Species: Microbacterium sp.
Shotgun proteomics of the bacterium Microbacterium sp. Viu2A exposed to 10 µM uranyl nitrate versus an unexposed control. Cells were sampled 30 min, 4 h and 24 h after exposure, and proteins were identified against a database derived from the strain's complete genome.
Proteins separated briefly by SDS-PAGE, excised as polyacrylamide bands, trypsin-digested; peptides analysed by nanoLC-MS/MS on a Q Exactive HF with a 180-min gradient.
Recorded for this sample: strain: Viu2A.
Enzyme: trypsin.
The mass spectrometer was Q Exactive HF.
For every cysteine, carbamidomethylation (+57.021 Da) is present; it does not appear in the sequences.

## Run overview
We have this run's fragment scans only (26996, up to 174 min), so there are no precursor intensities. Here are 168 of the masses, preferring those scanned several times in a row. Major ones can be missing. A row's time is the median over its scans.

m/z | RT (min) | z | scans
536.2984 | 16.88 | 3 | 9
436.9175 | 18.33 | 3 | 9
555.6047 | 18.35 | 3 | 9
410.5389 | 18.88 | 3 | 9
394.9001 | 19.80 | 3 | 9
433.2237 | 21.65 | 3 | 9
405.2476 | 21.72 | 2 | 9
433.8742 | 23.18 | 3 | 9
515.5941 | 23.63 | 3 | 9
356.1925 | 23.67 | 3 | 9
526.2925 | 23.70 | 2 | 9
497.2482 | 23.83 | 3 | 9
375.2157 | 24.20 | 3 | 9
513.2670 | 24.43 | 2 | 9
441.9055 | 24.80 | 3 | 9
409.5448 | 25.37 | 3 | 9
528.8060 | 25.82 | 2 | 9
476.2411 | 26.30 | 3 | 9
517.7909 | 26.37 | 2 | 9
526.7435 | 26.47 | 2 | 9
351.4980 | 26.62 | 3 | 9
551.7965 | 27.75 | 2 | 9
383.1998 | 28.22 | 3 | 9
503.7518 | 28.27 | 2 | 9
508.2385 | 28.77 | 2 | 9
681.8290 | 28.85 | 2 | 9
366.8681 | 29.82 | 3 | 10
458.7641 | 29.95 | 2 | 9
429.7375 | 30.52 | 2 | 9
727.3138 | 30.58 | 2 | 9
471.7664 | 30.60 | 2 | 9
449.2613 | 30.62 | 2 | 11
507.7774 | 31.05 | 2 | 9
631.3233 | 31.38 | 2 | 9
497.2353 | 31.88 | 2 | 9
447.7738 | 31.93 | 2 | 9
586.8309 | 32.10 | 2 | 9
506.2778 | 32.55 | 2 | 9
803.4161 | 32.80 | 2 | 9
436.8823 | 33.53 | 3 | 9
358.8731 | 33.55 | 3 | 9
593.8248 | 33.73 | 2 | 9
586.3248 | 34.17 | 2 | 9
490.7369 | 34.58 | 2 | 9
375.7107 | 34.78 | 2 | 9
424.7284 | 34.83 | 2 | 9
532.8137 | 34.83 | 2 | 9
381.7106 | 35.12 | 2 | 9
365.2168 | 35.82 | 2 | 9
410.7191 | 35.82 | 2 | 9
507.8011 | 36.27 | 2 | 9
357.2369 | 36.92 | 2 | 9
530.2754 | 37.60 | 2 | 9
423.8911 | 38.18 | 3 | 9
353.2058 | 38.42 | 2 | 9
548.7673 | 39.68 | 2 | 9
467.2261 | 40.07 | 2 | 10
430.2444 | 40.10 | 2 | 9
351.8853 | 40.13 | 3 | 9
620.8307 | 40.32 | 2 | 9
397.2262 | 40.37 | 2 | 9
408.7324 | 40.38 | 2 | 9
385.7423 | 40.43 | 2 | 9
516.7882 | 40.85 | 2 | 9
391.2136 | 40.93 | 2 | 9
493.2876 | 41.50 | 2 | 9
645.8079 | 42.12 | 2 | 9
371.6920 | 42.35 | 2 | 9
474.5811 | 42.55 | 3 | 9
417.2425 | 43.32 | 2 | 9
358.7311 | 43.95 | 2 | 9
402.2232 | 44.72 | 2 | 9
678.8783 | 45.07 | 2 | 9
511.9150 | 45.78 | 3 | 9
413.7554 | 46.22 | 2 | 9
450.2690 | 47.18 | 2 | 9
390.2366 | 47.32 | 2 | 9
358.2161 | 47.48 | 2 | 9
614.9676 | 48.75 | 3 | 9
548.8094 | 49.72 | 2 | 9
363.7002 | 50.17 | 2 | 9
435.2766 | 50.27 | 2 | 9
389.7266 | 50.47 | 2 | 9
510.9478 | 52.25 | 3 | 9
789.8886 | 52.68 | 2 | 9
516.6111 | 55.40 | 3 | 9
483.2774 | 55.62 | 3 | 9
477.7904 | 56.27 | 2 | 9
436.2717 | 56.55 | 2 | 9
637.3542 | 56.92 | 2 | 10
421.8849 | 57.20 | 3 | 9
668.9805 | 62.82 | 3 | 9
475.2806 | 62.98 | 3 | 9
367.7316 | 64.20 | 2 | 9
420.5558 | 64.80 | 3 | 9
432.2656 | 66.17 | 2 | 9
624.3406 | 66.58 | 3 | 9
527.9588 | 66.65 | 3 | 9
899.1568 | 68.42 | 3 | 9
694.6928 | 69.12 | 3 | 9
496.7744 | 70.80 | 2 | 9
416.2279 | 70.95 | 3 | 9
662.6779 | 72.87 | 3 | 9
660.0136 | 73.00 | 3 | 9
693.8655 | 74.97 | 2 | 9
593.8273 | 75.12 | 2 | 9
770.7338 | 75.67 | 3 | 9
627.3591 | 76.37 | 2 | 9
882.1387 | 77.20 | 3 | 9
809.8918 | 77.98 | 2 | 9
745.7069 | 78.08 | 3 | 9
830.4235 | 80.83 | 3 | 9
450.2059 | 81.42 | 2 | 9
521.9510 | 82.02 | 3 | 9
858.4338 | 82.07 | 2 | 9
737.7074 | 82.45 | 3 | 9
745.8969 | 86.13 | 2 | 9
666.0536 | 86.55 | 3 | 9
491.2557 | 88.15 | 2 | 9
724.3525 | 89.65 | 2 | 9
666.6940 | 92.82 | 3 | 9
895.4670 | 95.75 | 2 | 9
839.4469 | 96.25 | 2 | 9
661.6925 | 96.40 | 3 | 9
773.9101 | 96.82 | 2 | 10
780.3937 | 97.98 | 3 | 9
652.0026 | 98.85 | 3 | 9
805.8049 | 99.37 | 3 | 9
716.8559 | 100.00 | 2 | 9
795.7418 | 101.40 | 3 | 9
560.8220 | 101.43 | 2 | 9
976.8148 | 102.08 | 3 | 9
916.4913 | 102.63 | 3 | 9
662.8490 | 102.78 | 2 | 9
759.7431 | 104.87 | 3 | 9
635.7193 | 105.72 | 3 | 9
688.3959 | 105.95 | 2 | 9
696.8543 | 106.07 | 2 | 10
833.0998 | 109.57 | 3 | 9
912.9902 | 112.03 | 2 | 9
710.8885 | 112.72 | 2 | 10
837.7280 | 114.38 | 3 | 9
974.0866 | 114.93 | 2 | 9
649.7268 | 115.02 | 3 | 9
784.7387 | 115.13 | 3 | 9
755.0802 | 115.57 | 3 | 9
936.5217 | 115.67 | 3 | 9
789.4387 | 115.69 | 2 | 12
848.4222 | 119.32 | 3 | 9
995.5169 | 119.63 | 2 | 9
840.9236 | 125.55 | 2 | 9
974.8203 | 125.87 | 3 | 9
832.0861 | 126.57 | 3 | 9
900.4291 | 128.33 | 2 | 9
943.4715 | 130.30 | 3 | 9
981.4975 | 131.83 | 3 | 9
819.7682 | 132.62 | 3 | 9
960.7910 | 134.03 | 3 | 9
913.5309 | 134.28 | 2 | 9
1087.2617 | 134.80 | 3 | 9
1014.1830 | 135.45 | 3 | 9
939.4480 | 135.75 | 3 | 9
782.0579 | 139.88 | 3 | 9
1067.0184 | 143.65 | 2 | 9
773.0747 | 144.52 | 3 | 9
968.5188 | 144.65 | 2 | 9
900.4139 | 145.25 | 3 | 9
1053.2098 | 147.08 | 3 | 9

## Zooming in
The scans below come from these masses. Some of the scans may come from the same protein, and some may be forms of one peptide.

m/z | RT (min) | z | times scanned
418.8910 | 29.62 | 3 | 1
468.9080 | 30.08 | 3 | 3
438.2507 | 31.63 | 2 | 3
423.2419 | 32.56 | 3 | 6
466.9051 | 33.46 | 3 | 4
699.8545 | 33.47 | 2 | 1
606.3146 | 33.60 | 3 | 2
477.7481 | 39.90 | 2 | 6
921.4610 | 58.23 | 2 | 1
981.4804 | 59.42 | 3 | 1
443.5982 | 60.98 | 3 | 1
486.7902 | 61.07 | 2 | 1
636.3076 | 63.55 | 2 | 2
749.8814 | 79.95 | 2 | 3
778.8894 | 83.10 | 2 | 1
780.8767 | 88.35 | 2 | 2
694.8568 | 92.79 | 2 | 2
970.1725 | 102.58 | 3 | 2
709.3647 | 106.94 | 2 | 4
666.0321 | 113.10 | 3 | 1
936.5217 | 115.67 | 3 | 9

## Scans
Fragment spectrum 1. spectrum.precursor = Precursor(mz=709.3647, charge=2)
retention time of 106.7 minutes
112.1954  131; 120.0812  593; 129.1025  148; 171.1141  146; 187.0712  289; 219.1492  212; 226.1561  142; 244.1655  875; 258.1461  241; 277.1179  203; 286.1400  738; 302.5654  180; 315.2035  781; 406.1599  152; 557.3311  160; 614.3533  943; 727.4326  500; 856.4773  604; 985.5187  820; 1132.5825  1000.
Sequence: ADVFEELGLEAPK (secure)
Fragment ions: 120.0812 = F immonium, 129.1025 = y1-18, 171.1141 = internal LG, 187.0712 = b2, 226.1561 = y2-18, 244.1655 = y2, 258.1461 = a3, 277.1179 = internal FE, 286.1400 = b3, 315.2035 = y3, 406.1599 = internal FEE, 557.3311 = y5, 614.3533 = y6, 727.4326 = y7, 856.4773 = y8, 985.5187 = y9, 1132.5825 = y10

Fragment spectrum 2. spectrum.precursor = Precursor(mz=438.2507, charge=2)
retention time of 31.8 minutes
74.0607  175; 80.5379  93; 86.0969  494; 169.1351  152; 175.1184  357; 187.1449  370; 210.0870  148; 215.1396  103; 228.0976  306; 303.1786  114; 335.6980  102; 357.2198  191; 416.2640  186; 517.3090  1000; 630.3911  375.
Sequence: GSTLTLQR (secure)
Fragment ions: 74.0607 = T immonium, 86.0969 = L/I immonium, 175.1184 = y1, 187.1449 = internal TL-28, 215.1396 = internal TL, 228.0976 = b3-18, 303.1786 = y2, 357.2198 = y6-18^2, 416.2640 = y3, 517.3090 = y4, 630.3911 = y5

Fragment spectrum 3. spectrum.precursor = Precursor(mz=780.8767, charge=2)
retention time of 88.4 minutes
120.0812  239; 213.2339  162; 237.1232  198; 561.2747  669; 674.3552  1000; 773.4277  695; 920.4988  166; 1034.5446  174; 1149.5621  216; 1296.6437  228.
Sequence: YTFDNFVIGQSNR (secure)
Fragment ions: 120.0812 = F immonium, 237.1232 = a2, 561.2747 = y5, 674.3552 = y6, 773.4277 = y7, 920.4988 = y8, 1034.5446 = y9, 1149.5621 = y10, 1296.6437 = y11

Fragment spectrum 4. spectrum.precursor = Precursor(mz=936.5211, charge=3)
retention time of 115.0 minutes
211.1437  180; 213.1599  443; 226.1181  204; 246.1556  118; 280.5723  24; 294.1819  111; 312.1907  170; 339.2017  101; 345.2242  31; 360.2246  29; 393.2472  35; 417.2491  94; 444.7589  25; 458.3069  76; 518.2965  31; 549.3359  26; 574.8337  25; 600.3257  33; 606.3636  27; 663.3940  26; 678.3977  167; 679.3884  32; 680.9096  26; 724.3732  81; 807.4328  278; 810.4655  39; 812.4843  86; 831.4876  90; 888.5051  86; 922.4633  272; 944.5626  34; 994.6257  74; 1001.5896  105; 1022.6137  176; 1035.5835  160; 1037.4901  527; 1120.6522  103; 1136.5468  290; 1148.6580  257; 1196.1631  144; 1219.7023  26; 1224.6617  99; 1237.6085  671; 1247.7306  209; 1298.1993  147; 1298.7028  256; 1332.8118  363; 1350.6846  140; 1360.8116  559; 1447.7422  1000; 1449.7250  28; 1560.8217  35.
Sequence: VIFGPAARPLPQLPITVDDEGYLVAR (secure)
Fragment ions: 211.1437 = internal PL, 213.1599 = b2, 226.1181 = internal PQ, 246.1556 = y2, 294.1819 = internal PIT-18, 312.1907 = internal PIT, 339.2017 = internal LPQ, 345.2242 = y3, 360.2246 = b3, 417.2491 = b4, 458.3069 = y4, 549.3359 = internal PLPQL, 678.3977 = y6, 680.9096 = b13^2, 724.3732 = y13^2, 807.4328 = y7, 812.4843 = b8, 922.4633 = y8, 994.6257 = a10, 1022.6137 = b10, 1037.4901 = y9, 1136.5468 = y10, 1196.1631 = y22^2, 1224.6617 = y23^2, 1237.6085 = y11, 1247.7306 = b12, 1298.1993 = y24^2, 1298.7028 = y24^2+i, 1332.8118 = a13, 1350.6846 = y12, 1360.8116 = b13, 1447.7422 = y13, 1560.8217 = y14

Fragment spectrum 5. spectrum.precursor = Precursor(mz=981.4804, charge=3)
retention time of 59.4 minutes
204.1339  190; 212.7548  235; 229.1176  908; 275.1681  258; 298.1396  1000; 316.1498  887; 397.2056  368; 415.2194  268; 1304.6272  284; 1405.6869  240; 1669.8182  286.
Sequence: VESVVDNGSSVTVTYTGKDGQQSSIEAGK (probable)
Fragment ions: 204.1339 = y2, 229.1176 = b2, 275.1681 = y3, 298.1396 = b3-18, 316.1498 = b3, 397.2056 = b4-18, 415.2194 = b4, 1304.6272 = y13, 1405.6869 = y14, 1669.8182 = y16

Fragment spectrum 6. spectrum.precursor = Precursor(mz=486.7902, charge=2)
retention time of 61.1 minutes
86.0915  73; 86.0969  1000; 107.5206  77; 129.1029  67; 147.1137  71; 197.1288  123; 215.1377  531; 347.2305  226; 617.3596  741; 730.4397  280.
Sequence: ELIGNVSLK (secure)
Fragment ions: 86.0969 = L/I immonium, 129.1029 = y1-18, 147.1137 = y1, 215.1377 = a2, 347.2305 = y3, 617.3596 = y6, 730.4397 = y7

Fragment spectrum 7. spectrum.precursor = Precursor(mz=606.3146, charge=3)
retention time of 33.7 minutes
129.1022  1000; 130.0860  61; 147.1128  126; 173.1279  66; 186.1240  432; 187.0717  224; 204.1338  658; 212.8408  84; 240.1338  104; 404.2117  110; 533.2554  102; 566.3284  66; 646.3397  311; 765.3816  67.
Sequence: EGVGKLTDNEKLEAEGK (probable)
Fragment ions: 129.1022 = y1-18, 130.0860 = y1-17, 147.1128 = y1, 186.1240 = y2-18, 187.0717 = b2, 204.1338 = y2, 404.2117 = y4, 533.2554 = y5, 566.3284 = b6-18, 646.3397 = y6

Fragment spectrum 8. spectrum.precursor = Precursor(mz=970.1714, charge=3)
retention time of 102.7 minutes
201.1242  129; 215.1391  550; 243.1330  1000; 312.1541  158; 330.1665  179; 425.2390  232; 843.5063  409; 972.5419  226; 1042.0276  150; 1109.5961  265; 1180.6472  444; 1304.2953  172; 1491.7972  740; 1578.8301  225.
Sequence: IEVTLDGVSSTVESPVDAHESVLNAALR (probable)
Fragment ions: 201.1242 = internal VT, 215.1391 = a2, 243.1330 = b2, 312.1541 = internal PVD, 330.1665 = internal EVT, 425.2390 = b4-18, 843.5063 = y8, 972.5419 = y9, 1109.5961 = y10, 1180.6472 = y11, 1491.7972 = y14, 1578.8301 = y15

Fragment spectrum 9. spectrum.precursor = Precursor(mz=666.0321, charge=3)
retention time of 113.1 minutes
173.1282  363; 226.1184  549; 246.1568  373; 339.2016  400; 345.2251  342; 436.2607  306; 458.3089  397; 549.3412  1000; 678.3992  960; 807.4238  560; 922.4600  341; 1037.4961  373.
Compared with scan 4, this peptide measures about 811.47 Da lighter. Recurring here: scan 4's y2, y3, y4, y6, y7, y8 and y9. Shifted by that mass: scan 4's b12 to 436.2607 (b4 here), b13 to 549.3412 (b5 here).
Sequence: PLPQLPITVDDEGYLVAR (secure)
Fragment ions: 226.1184 = internal PQ, 246.1568 = y2, 339.2016 = internal LPQ, 345.2251 = y3, 436.2607 = b4, 458.3089 = y4, 549.3412 = b5, 678.3992 = y6, 807.4238 = y7, 922.4600 = y8, 1037.4961 = y9

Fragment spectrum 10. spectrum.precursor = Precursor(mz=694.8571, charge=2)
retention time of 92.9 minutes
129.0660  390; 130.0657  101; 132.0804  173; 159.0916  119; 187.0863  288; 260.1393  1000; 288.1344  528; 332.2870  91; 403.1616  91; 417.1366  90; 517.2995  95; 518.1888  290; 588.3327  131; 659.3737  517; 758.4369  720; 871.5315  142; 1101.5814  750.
Sequence: TWDDIVAAGEAIK (secure)
Fragment ions: 129.0660 = internal AG, 159.0916 = W immonium, 260.1393 = a2, 288.1344 = b2, 403.1616 = b3, 517.2995 = y5, 518.1888 = b4, 588.3327 = y6, 659.3737 = y7, 758.4369 = y8, 871.5315 = y9, 1101.5814 = y11

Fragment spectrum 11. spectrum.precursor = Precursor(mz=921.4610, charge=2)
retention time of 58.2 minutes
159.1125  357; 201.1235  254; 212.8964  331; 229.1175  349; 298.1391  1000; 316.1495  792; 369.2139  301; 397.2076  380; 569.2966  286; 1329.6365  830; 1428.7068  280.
Against scan 5, this peptide measures about 1100.51 Da lighter. The peaks in common include that scan's b2 and b3. Shifted by that mass: that scan's y16 to 569.2966 (y5 here).
Sequence: VESVVDNGSSVTVTYTGK (uncertain)
Fragment ions: 201.1235 = a2, 229.1175 = b2, 298.1391 = b3-18, 316.1495 = b3, 397.2076 = b4-18, 569.2966 = y5

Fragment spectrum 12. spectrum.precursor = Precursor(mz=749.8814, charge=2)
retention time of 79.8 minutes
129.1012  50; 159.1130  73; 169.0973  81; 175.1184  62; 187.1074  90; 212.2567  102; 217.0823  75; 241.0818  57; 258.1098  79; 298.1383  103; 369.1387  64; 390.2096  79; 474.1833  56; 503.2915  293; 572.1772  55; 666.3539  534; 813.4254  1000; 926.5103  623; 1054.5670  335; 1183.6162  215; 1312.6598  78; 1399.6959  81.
Sequence: VSEEQLFYLQSR (secure)
Fragment ions: 159.1130 = a2, 169.0973 = b2-18, 175.1184 = y1, 187.1074 = b2, 217.0823 = internal SE, 258.1098 = internal EQ, 298.1383 = b3-18, 390.2096 = y3, 474.1833 = internal SEEQ, 503.2915 = y4, 666.3539 = y5, 813.4254 = y6, 926.5103 = y7, 1054.5670 = y8, 1183.6162 = y9, 1312.6598 = y10, 1399.6959 = y11

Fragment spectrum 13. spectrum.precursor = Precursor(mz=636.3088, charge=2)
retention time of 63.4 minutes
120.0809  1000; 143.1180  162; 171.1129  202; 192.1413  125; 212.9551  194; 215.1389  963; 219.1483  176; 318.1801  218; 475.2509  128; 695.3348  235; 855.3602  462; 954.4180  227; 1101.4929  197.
Sequence: VAFVCGYGDVGK (probable)
Fragment ions: 120.0809 = F immonium, 143.1180 = a2, 171.1129 = b2, 318.1801 = b3, 475.2509 = y5, 695.3348 = y7, 855.3602 = y8, 954.4180 = y9, 1101.4929 = y10

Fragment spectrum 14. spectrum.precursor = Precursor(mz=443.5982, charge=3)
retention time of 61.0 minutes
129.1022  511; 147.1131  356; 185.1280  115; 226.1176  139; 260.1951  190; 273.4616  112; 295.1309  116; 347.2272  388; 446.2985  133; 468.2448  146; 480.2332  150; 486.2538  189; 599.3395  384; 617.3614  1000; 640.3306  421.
Compared with scan 6, this peptide measures about 356.21 Da heavier. Recurring here: scan 6's y1, y3 and y6.
Sequence: LDKELIGNVSLK (secure)
Fragment ions: 129.1022 = y1-18, 147.1131 = y1, 260.1951 = y2, 347.2272 = y3, 446.2985 = y4, 468.2448 = b4-18, 486.2538 = b4, 599.3395 = b5, 617.3614 = y6

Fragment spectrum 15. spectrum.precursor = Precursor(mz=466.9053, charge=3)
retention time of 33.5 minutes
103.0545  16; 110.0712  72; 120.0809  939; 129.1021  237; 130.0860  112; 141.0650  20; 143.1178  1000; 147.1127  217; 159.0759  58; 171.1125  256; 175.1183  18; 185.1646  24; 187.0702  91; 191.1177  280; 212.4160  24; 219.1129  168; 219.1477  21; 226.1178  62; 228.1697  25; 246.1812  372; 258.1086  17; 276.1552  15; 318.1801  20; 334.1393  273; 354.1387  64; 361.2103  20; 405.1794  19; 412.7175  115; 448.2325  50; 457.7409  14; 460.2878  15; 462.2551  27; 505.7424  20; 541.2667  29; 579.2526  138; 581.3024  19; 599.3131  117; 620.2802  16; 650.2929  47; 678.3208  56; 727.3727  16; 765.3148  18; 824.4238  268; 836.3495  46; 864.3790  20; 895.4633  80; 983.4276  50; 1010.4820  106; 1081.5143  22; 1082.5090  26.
Sequence: AVFADAPQHTDVK (secure)
Fragment ions: 110.0712 = H immonium, 120.0809 = F immonium, 129.1021 = y1-18, 130.0860 = y1-17, 143.1178 = a2, 147.1127 = y1, 159.0759 = internal AD-28, 171.1125 = b2, 187.0702 = internal AD, 191.1177 = internal FA-28, 219.1129 = internal FA, 226.1178 = internal PQ, 228.1697 = y2-18, 246.1812 = y2, 258.1086 = internal ADA, 318.1801 = b3, 334.1393 = internal FAD, 354.1387 = internal HTD, 361.2103 = y3, 405.1794 = internal FADA, 412.7175 = y7^2, 448.2325 = y8^2, 462.2551 = y4, 505.7424 = y9^2, 541.2667 = y10^2, 579.2526 = internal PQHTD, 581.3024 = y5-18, 599.3131 = y5, 678.3208 = internal PQHTDV, 727.3727 = y6, 824.4238 = y7, 895.4633 = y8, 1010.4820 = y9, 1081.5143 = y10, 1082.5090 = y10+i

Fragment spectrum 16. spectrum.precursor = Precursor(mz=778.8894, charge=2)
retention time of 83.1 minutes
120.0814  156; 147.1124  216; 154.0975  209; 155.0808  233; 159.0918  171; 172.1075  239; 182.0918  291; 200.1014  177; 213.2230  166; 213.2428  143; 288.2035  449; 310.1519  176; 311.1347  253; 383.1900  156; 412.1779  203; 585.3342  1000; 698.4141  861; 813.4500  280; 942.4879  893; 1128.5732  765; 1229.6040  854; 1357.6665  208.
Sequence: QAQTWEDLPAEIR (secure)
Fragment ions: 159.0918 = W immonium, 172.1075 = a2, 182.0918 = b2-18, 200.1014 = b2, 288.2035 = y2, 310.1519 = b3-18, 311.1347 = b3-17, 412.1779 = b4-17, 585.3342 = y5, 698.4141 = y6, 813.4500 = y7, 942.4879 = y8, 1128.5732 = y9, 1229.6040 = y10, 1357.6665 = y11

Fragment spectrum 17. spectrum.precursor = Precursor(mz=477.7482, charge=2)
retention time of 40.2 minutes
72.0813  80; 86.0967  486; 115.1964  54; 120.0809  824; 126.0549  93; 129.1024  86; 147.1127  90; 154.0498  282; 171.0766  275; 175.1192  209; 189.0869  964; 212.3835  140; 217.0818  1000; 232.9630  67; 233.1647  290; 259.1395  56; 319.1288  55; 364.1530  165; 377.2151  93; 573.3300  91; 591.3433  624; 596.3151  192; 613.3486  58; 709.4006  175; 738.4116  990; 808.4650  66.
Sequence: SEFLTTTR (secure)
Fragment ions: 86.0967 = L/I immonium, 120.0809 = F immonium, 175.1192 = y1, 189.0869 = a2, 217.0818 = b2, 259.1395 = y2-17, 364.1530 = b3, 377.2151 = y3, 573.3300 = y5-18, 591.3433 = y5, 738.4116 = y6

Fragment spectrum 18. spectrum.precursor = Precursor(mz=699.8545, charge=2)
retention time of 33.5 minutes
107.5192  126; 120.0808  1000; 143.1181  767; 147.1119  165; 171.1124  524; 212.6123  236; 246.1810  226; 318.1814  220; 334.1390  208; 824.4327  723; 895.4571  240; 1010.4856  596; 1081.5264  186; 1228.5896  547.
The same neutral mass as scan 15, at another charge and at about the same time. The peaks in common include that scan's b2, b3, y1, y2, y7, y8, y9 and y10.
Sequence: AVFADAPQHTDVK (secure)
Fragment ions: 120.0808 = F immonium, 143.1181 = a2, 147.1119 = y1, 171.1124 = b2, 246.1810 = y2, 318.1814 = b3, 334.1390 = internal FAD, 824.4327 = y7, 895.4571 = y8, 1010.4856 = y9, 1081.5264 = y10, 1228.5896 = y11

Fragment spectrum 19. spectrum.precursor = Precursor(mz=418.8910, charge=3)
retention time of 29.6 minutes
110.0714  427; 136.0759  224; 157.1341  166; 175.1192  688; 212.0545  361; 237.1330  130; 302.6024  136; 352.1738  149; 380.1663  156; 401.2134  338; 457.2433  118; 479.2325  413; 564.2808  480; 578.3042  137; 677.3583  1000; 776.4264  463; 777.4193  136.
Sequence: VGANHVIYPER (secure)
Fragment ions: 110.0714 = H immonium, 136.0759 = Y immonium, 175.1192 = y1, 237.1330 = internal HV, 380.1663 = internal GANH, 401.2134 = y3, 457.2433 = y7^2, 479.2325 = b5, 564.2808 = y4, 578.3042 = b6, 677.3583 = y5, 776.4264 = y6

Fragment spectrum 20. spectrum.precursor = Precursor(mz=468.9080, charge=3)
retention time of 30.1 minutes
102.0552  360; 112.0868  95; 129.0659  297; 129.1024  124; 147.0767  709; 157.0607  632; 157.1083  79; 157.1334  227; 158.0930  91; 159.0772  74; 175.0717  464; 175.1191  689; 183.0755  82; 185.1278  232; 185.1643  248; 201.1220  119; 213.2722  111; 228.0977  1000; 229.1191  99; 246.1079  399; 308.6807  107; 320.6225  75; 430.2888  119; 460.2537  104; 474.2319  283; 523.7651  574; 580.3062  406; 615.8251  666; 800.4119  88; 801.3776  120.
Sequence: SSALVESDADRVR (secure)
Fragment ions: 102.0552 = E immonium, 112.0868 = R-17 immonium, 147.0767 = a2, 157.0607 = b2-18, 157.1083 = y1-18, 157.1334 = internal AL-28, 158.0930 = y1-17, 159.0772 = internal SA, 175.0717 = b2, 175.1191 = y1, 185.1278 = internal AL, 201.1220 = internal VE-28, 228.0977 = b3-18, 229.1191 = internal VE, 246.1079 = b3, 308.6807 = y5^2, 430.2888 = y3, 474.2319 = y8^2, 523.7651 = y9^2, 580.3062 = y10^2, 615.8251 = y11^2, 801.3776 = y7-17

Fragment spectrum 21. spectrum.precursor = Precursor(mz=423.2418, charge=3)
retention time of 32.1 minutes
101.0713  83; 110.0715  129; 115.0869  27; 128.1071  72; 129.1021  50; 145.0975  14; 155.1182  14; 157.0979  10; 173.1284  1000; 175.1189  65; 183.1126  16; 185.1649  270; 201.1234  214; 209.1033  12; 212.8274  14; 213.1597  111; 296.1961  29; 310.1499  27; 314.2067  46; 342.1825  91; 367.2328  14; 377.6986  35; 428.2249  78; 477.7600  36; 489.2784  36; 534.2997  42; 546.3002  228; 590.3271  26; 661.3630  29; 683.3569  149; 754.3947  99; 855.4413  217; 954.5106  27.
Sequence: TVLVTAHGNSLR (secure)
Fragment ions: 110.0715 = H immonium, 173.1284 = a2, 175.1189 = y1, 183.1126 = b2-18, 185.1649 = internal VL-28, 201.1234 = b2, 209.1033 = internal AH, 213.1597 = internal VL, 296.1961 = b3-18, 310.1499 = internal TAH, 314.2067 = b3, 342.1825 = y6^2, 377.6986 = y7^2, 428.2249 = y8^2, 477.7600 = y9^2, 489.2784 = y4, 534.2997 = y10^2, 546.3002 = y5, 683.3569 = y6, 754.3947 = y7, 855.4413 = y8, 954.5106 = y9

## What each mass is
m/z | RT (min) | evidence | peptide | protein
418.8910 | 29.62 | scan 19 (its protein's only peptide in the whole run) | VGANHVIYPER | TrkA family potassium uptake protein (A0ACD4B7L0) (rests on one peptide)
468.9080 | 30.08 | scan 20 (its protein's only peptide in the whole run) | SSALVESDADRVR | Uncharacterized protein (A0AAD3X105) (rests on one peptide)
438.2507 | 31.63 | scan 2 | GSTLTLQR | ABC transporter substrate-binding protein (A0AAJ5VBA7)
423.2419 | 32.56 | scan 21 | TVLVTAHGNSLR | Phosphoglyceromutase (A0ACD4B3T7)
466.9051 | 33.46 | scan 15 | AVFADAPQHTDVK | UPF0336 protein F6W70_03100 (A0AAD3X3A7)
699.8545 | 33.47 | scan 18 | AVFADAPQHTDVK | UPF0336 protein F6W70_03100 (A0AAD3X3A7)
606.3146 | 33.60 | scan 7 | EGVGKLTDNEKLEAEGK | CsbD family protein (A0ACD4B4J5)
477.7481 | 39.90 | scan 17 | SEFLTTTR | typA
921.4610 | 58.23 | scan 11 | VESVVDNGSSVTVTYTGK (uncertain) | lpdA, if the peptide is right
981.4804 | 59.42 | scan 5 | VESVVDNGSSVTVTYTGKDGQQSSIEAGK | lpdA
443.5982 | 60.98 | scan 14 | LDKELIGNVSLK | typA
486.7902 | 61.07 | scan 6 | ELIGNVSLK | typA
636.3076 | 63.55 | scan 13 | VAFVCGYGDVGK | ahcY
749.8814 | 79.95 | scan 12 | VSEEQLFYLQSR | Fe-S cluster assembly protein SufB (A0A4Y4BBX2)
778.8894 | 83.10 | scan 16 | QAQTWEDLPAEIR | Fe-S cluster assembly protein SufB (A0A4Y4BBX2)
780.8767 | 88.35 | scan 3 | YTFDNFVIGQSNR | dnaA
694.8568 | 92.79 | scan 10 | TWDDIVAAGEAIK | Sugar ABC transporter substrate-binding protein (A0AAD3ZYE5)
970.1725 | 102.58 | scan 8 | IEVTLDGVSSTVESPVDAHESVLNAALR | paaE
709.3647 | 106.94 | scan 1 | ADVFEELGLEAPK | Sugar ABC transporter substrate-binding protein (A0AAD3ZYE5)
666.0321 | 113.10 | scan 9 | PLPQLPITVDDEGYLVAR | a variant or close relative of Cytochrome bc1 complex Rieske iron-sulfur subunit (A0AAD3X840)
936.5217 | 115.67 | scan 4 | VIFGPAARPLPQLPITVDDEGYLVAR | a variant or close relative of Cytochrome bc1 complex Rieske iron-sulfur subunit (A0AAD3X840)

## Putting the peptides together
- Scans 1 and 10: 2 peptides of Sugar ABC transporter substrate-binding protein (F6W70_13475, A0AAD3ZYE5, Microbacterium maritypicum). These scans cover residues 159-184 of its 429 residues.
- Scans 4 and 9: 2 peptides of Cytochrome bc1 complex Rieske iron-sulfur subunit (F6W70_10195, A0AAD3X840, Microbacterium maritypicum) or of its close relatives.
- Scans 6, 14 and 17: 3 peptides of Translational GTPase TypA (typA, A0ACD4B2Q7, Microbacterium maritypicum). These scans cover residues 362-373 and 480-487 of its 637 residues.
- Scans 12 and 16: 2 peptides of Fe-S cluster assembly protein SufB (MLI01_27390, A0A4Y4BBX2, Microbacterium maritypicum). These scans cover residues 94-106 and 417-428 of its 472 residues.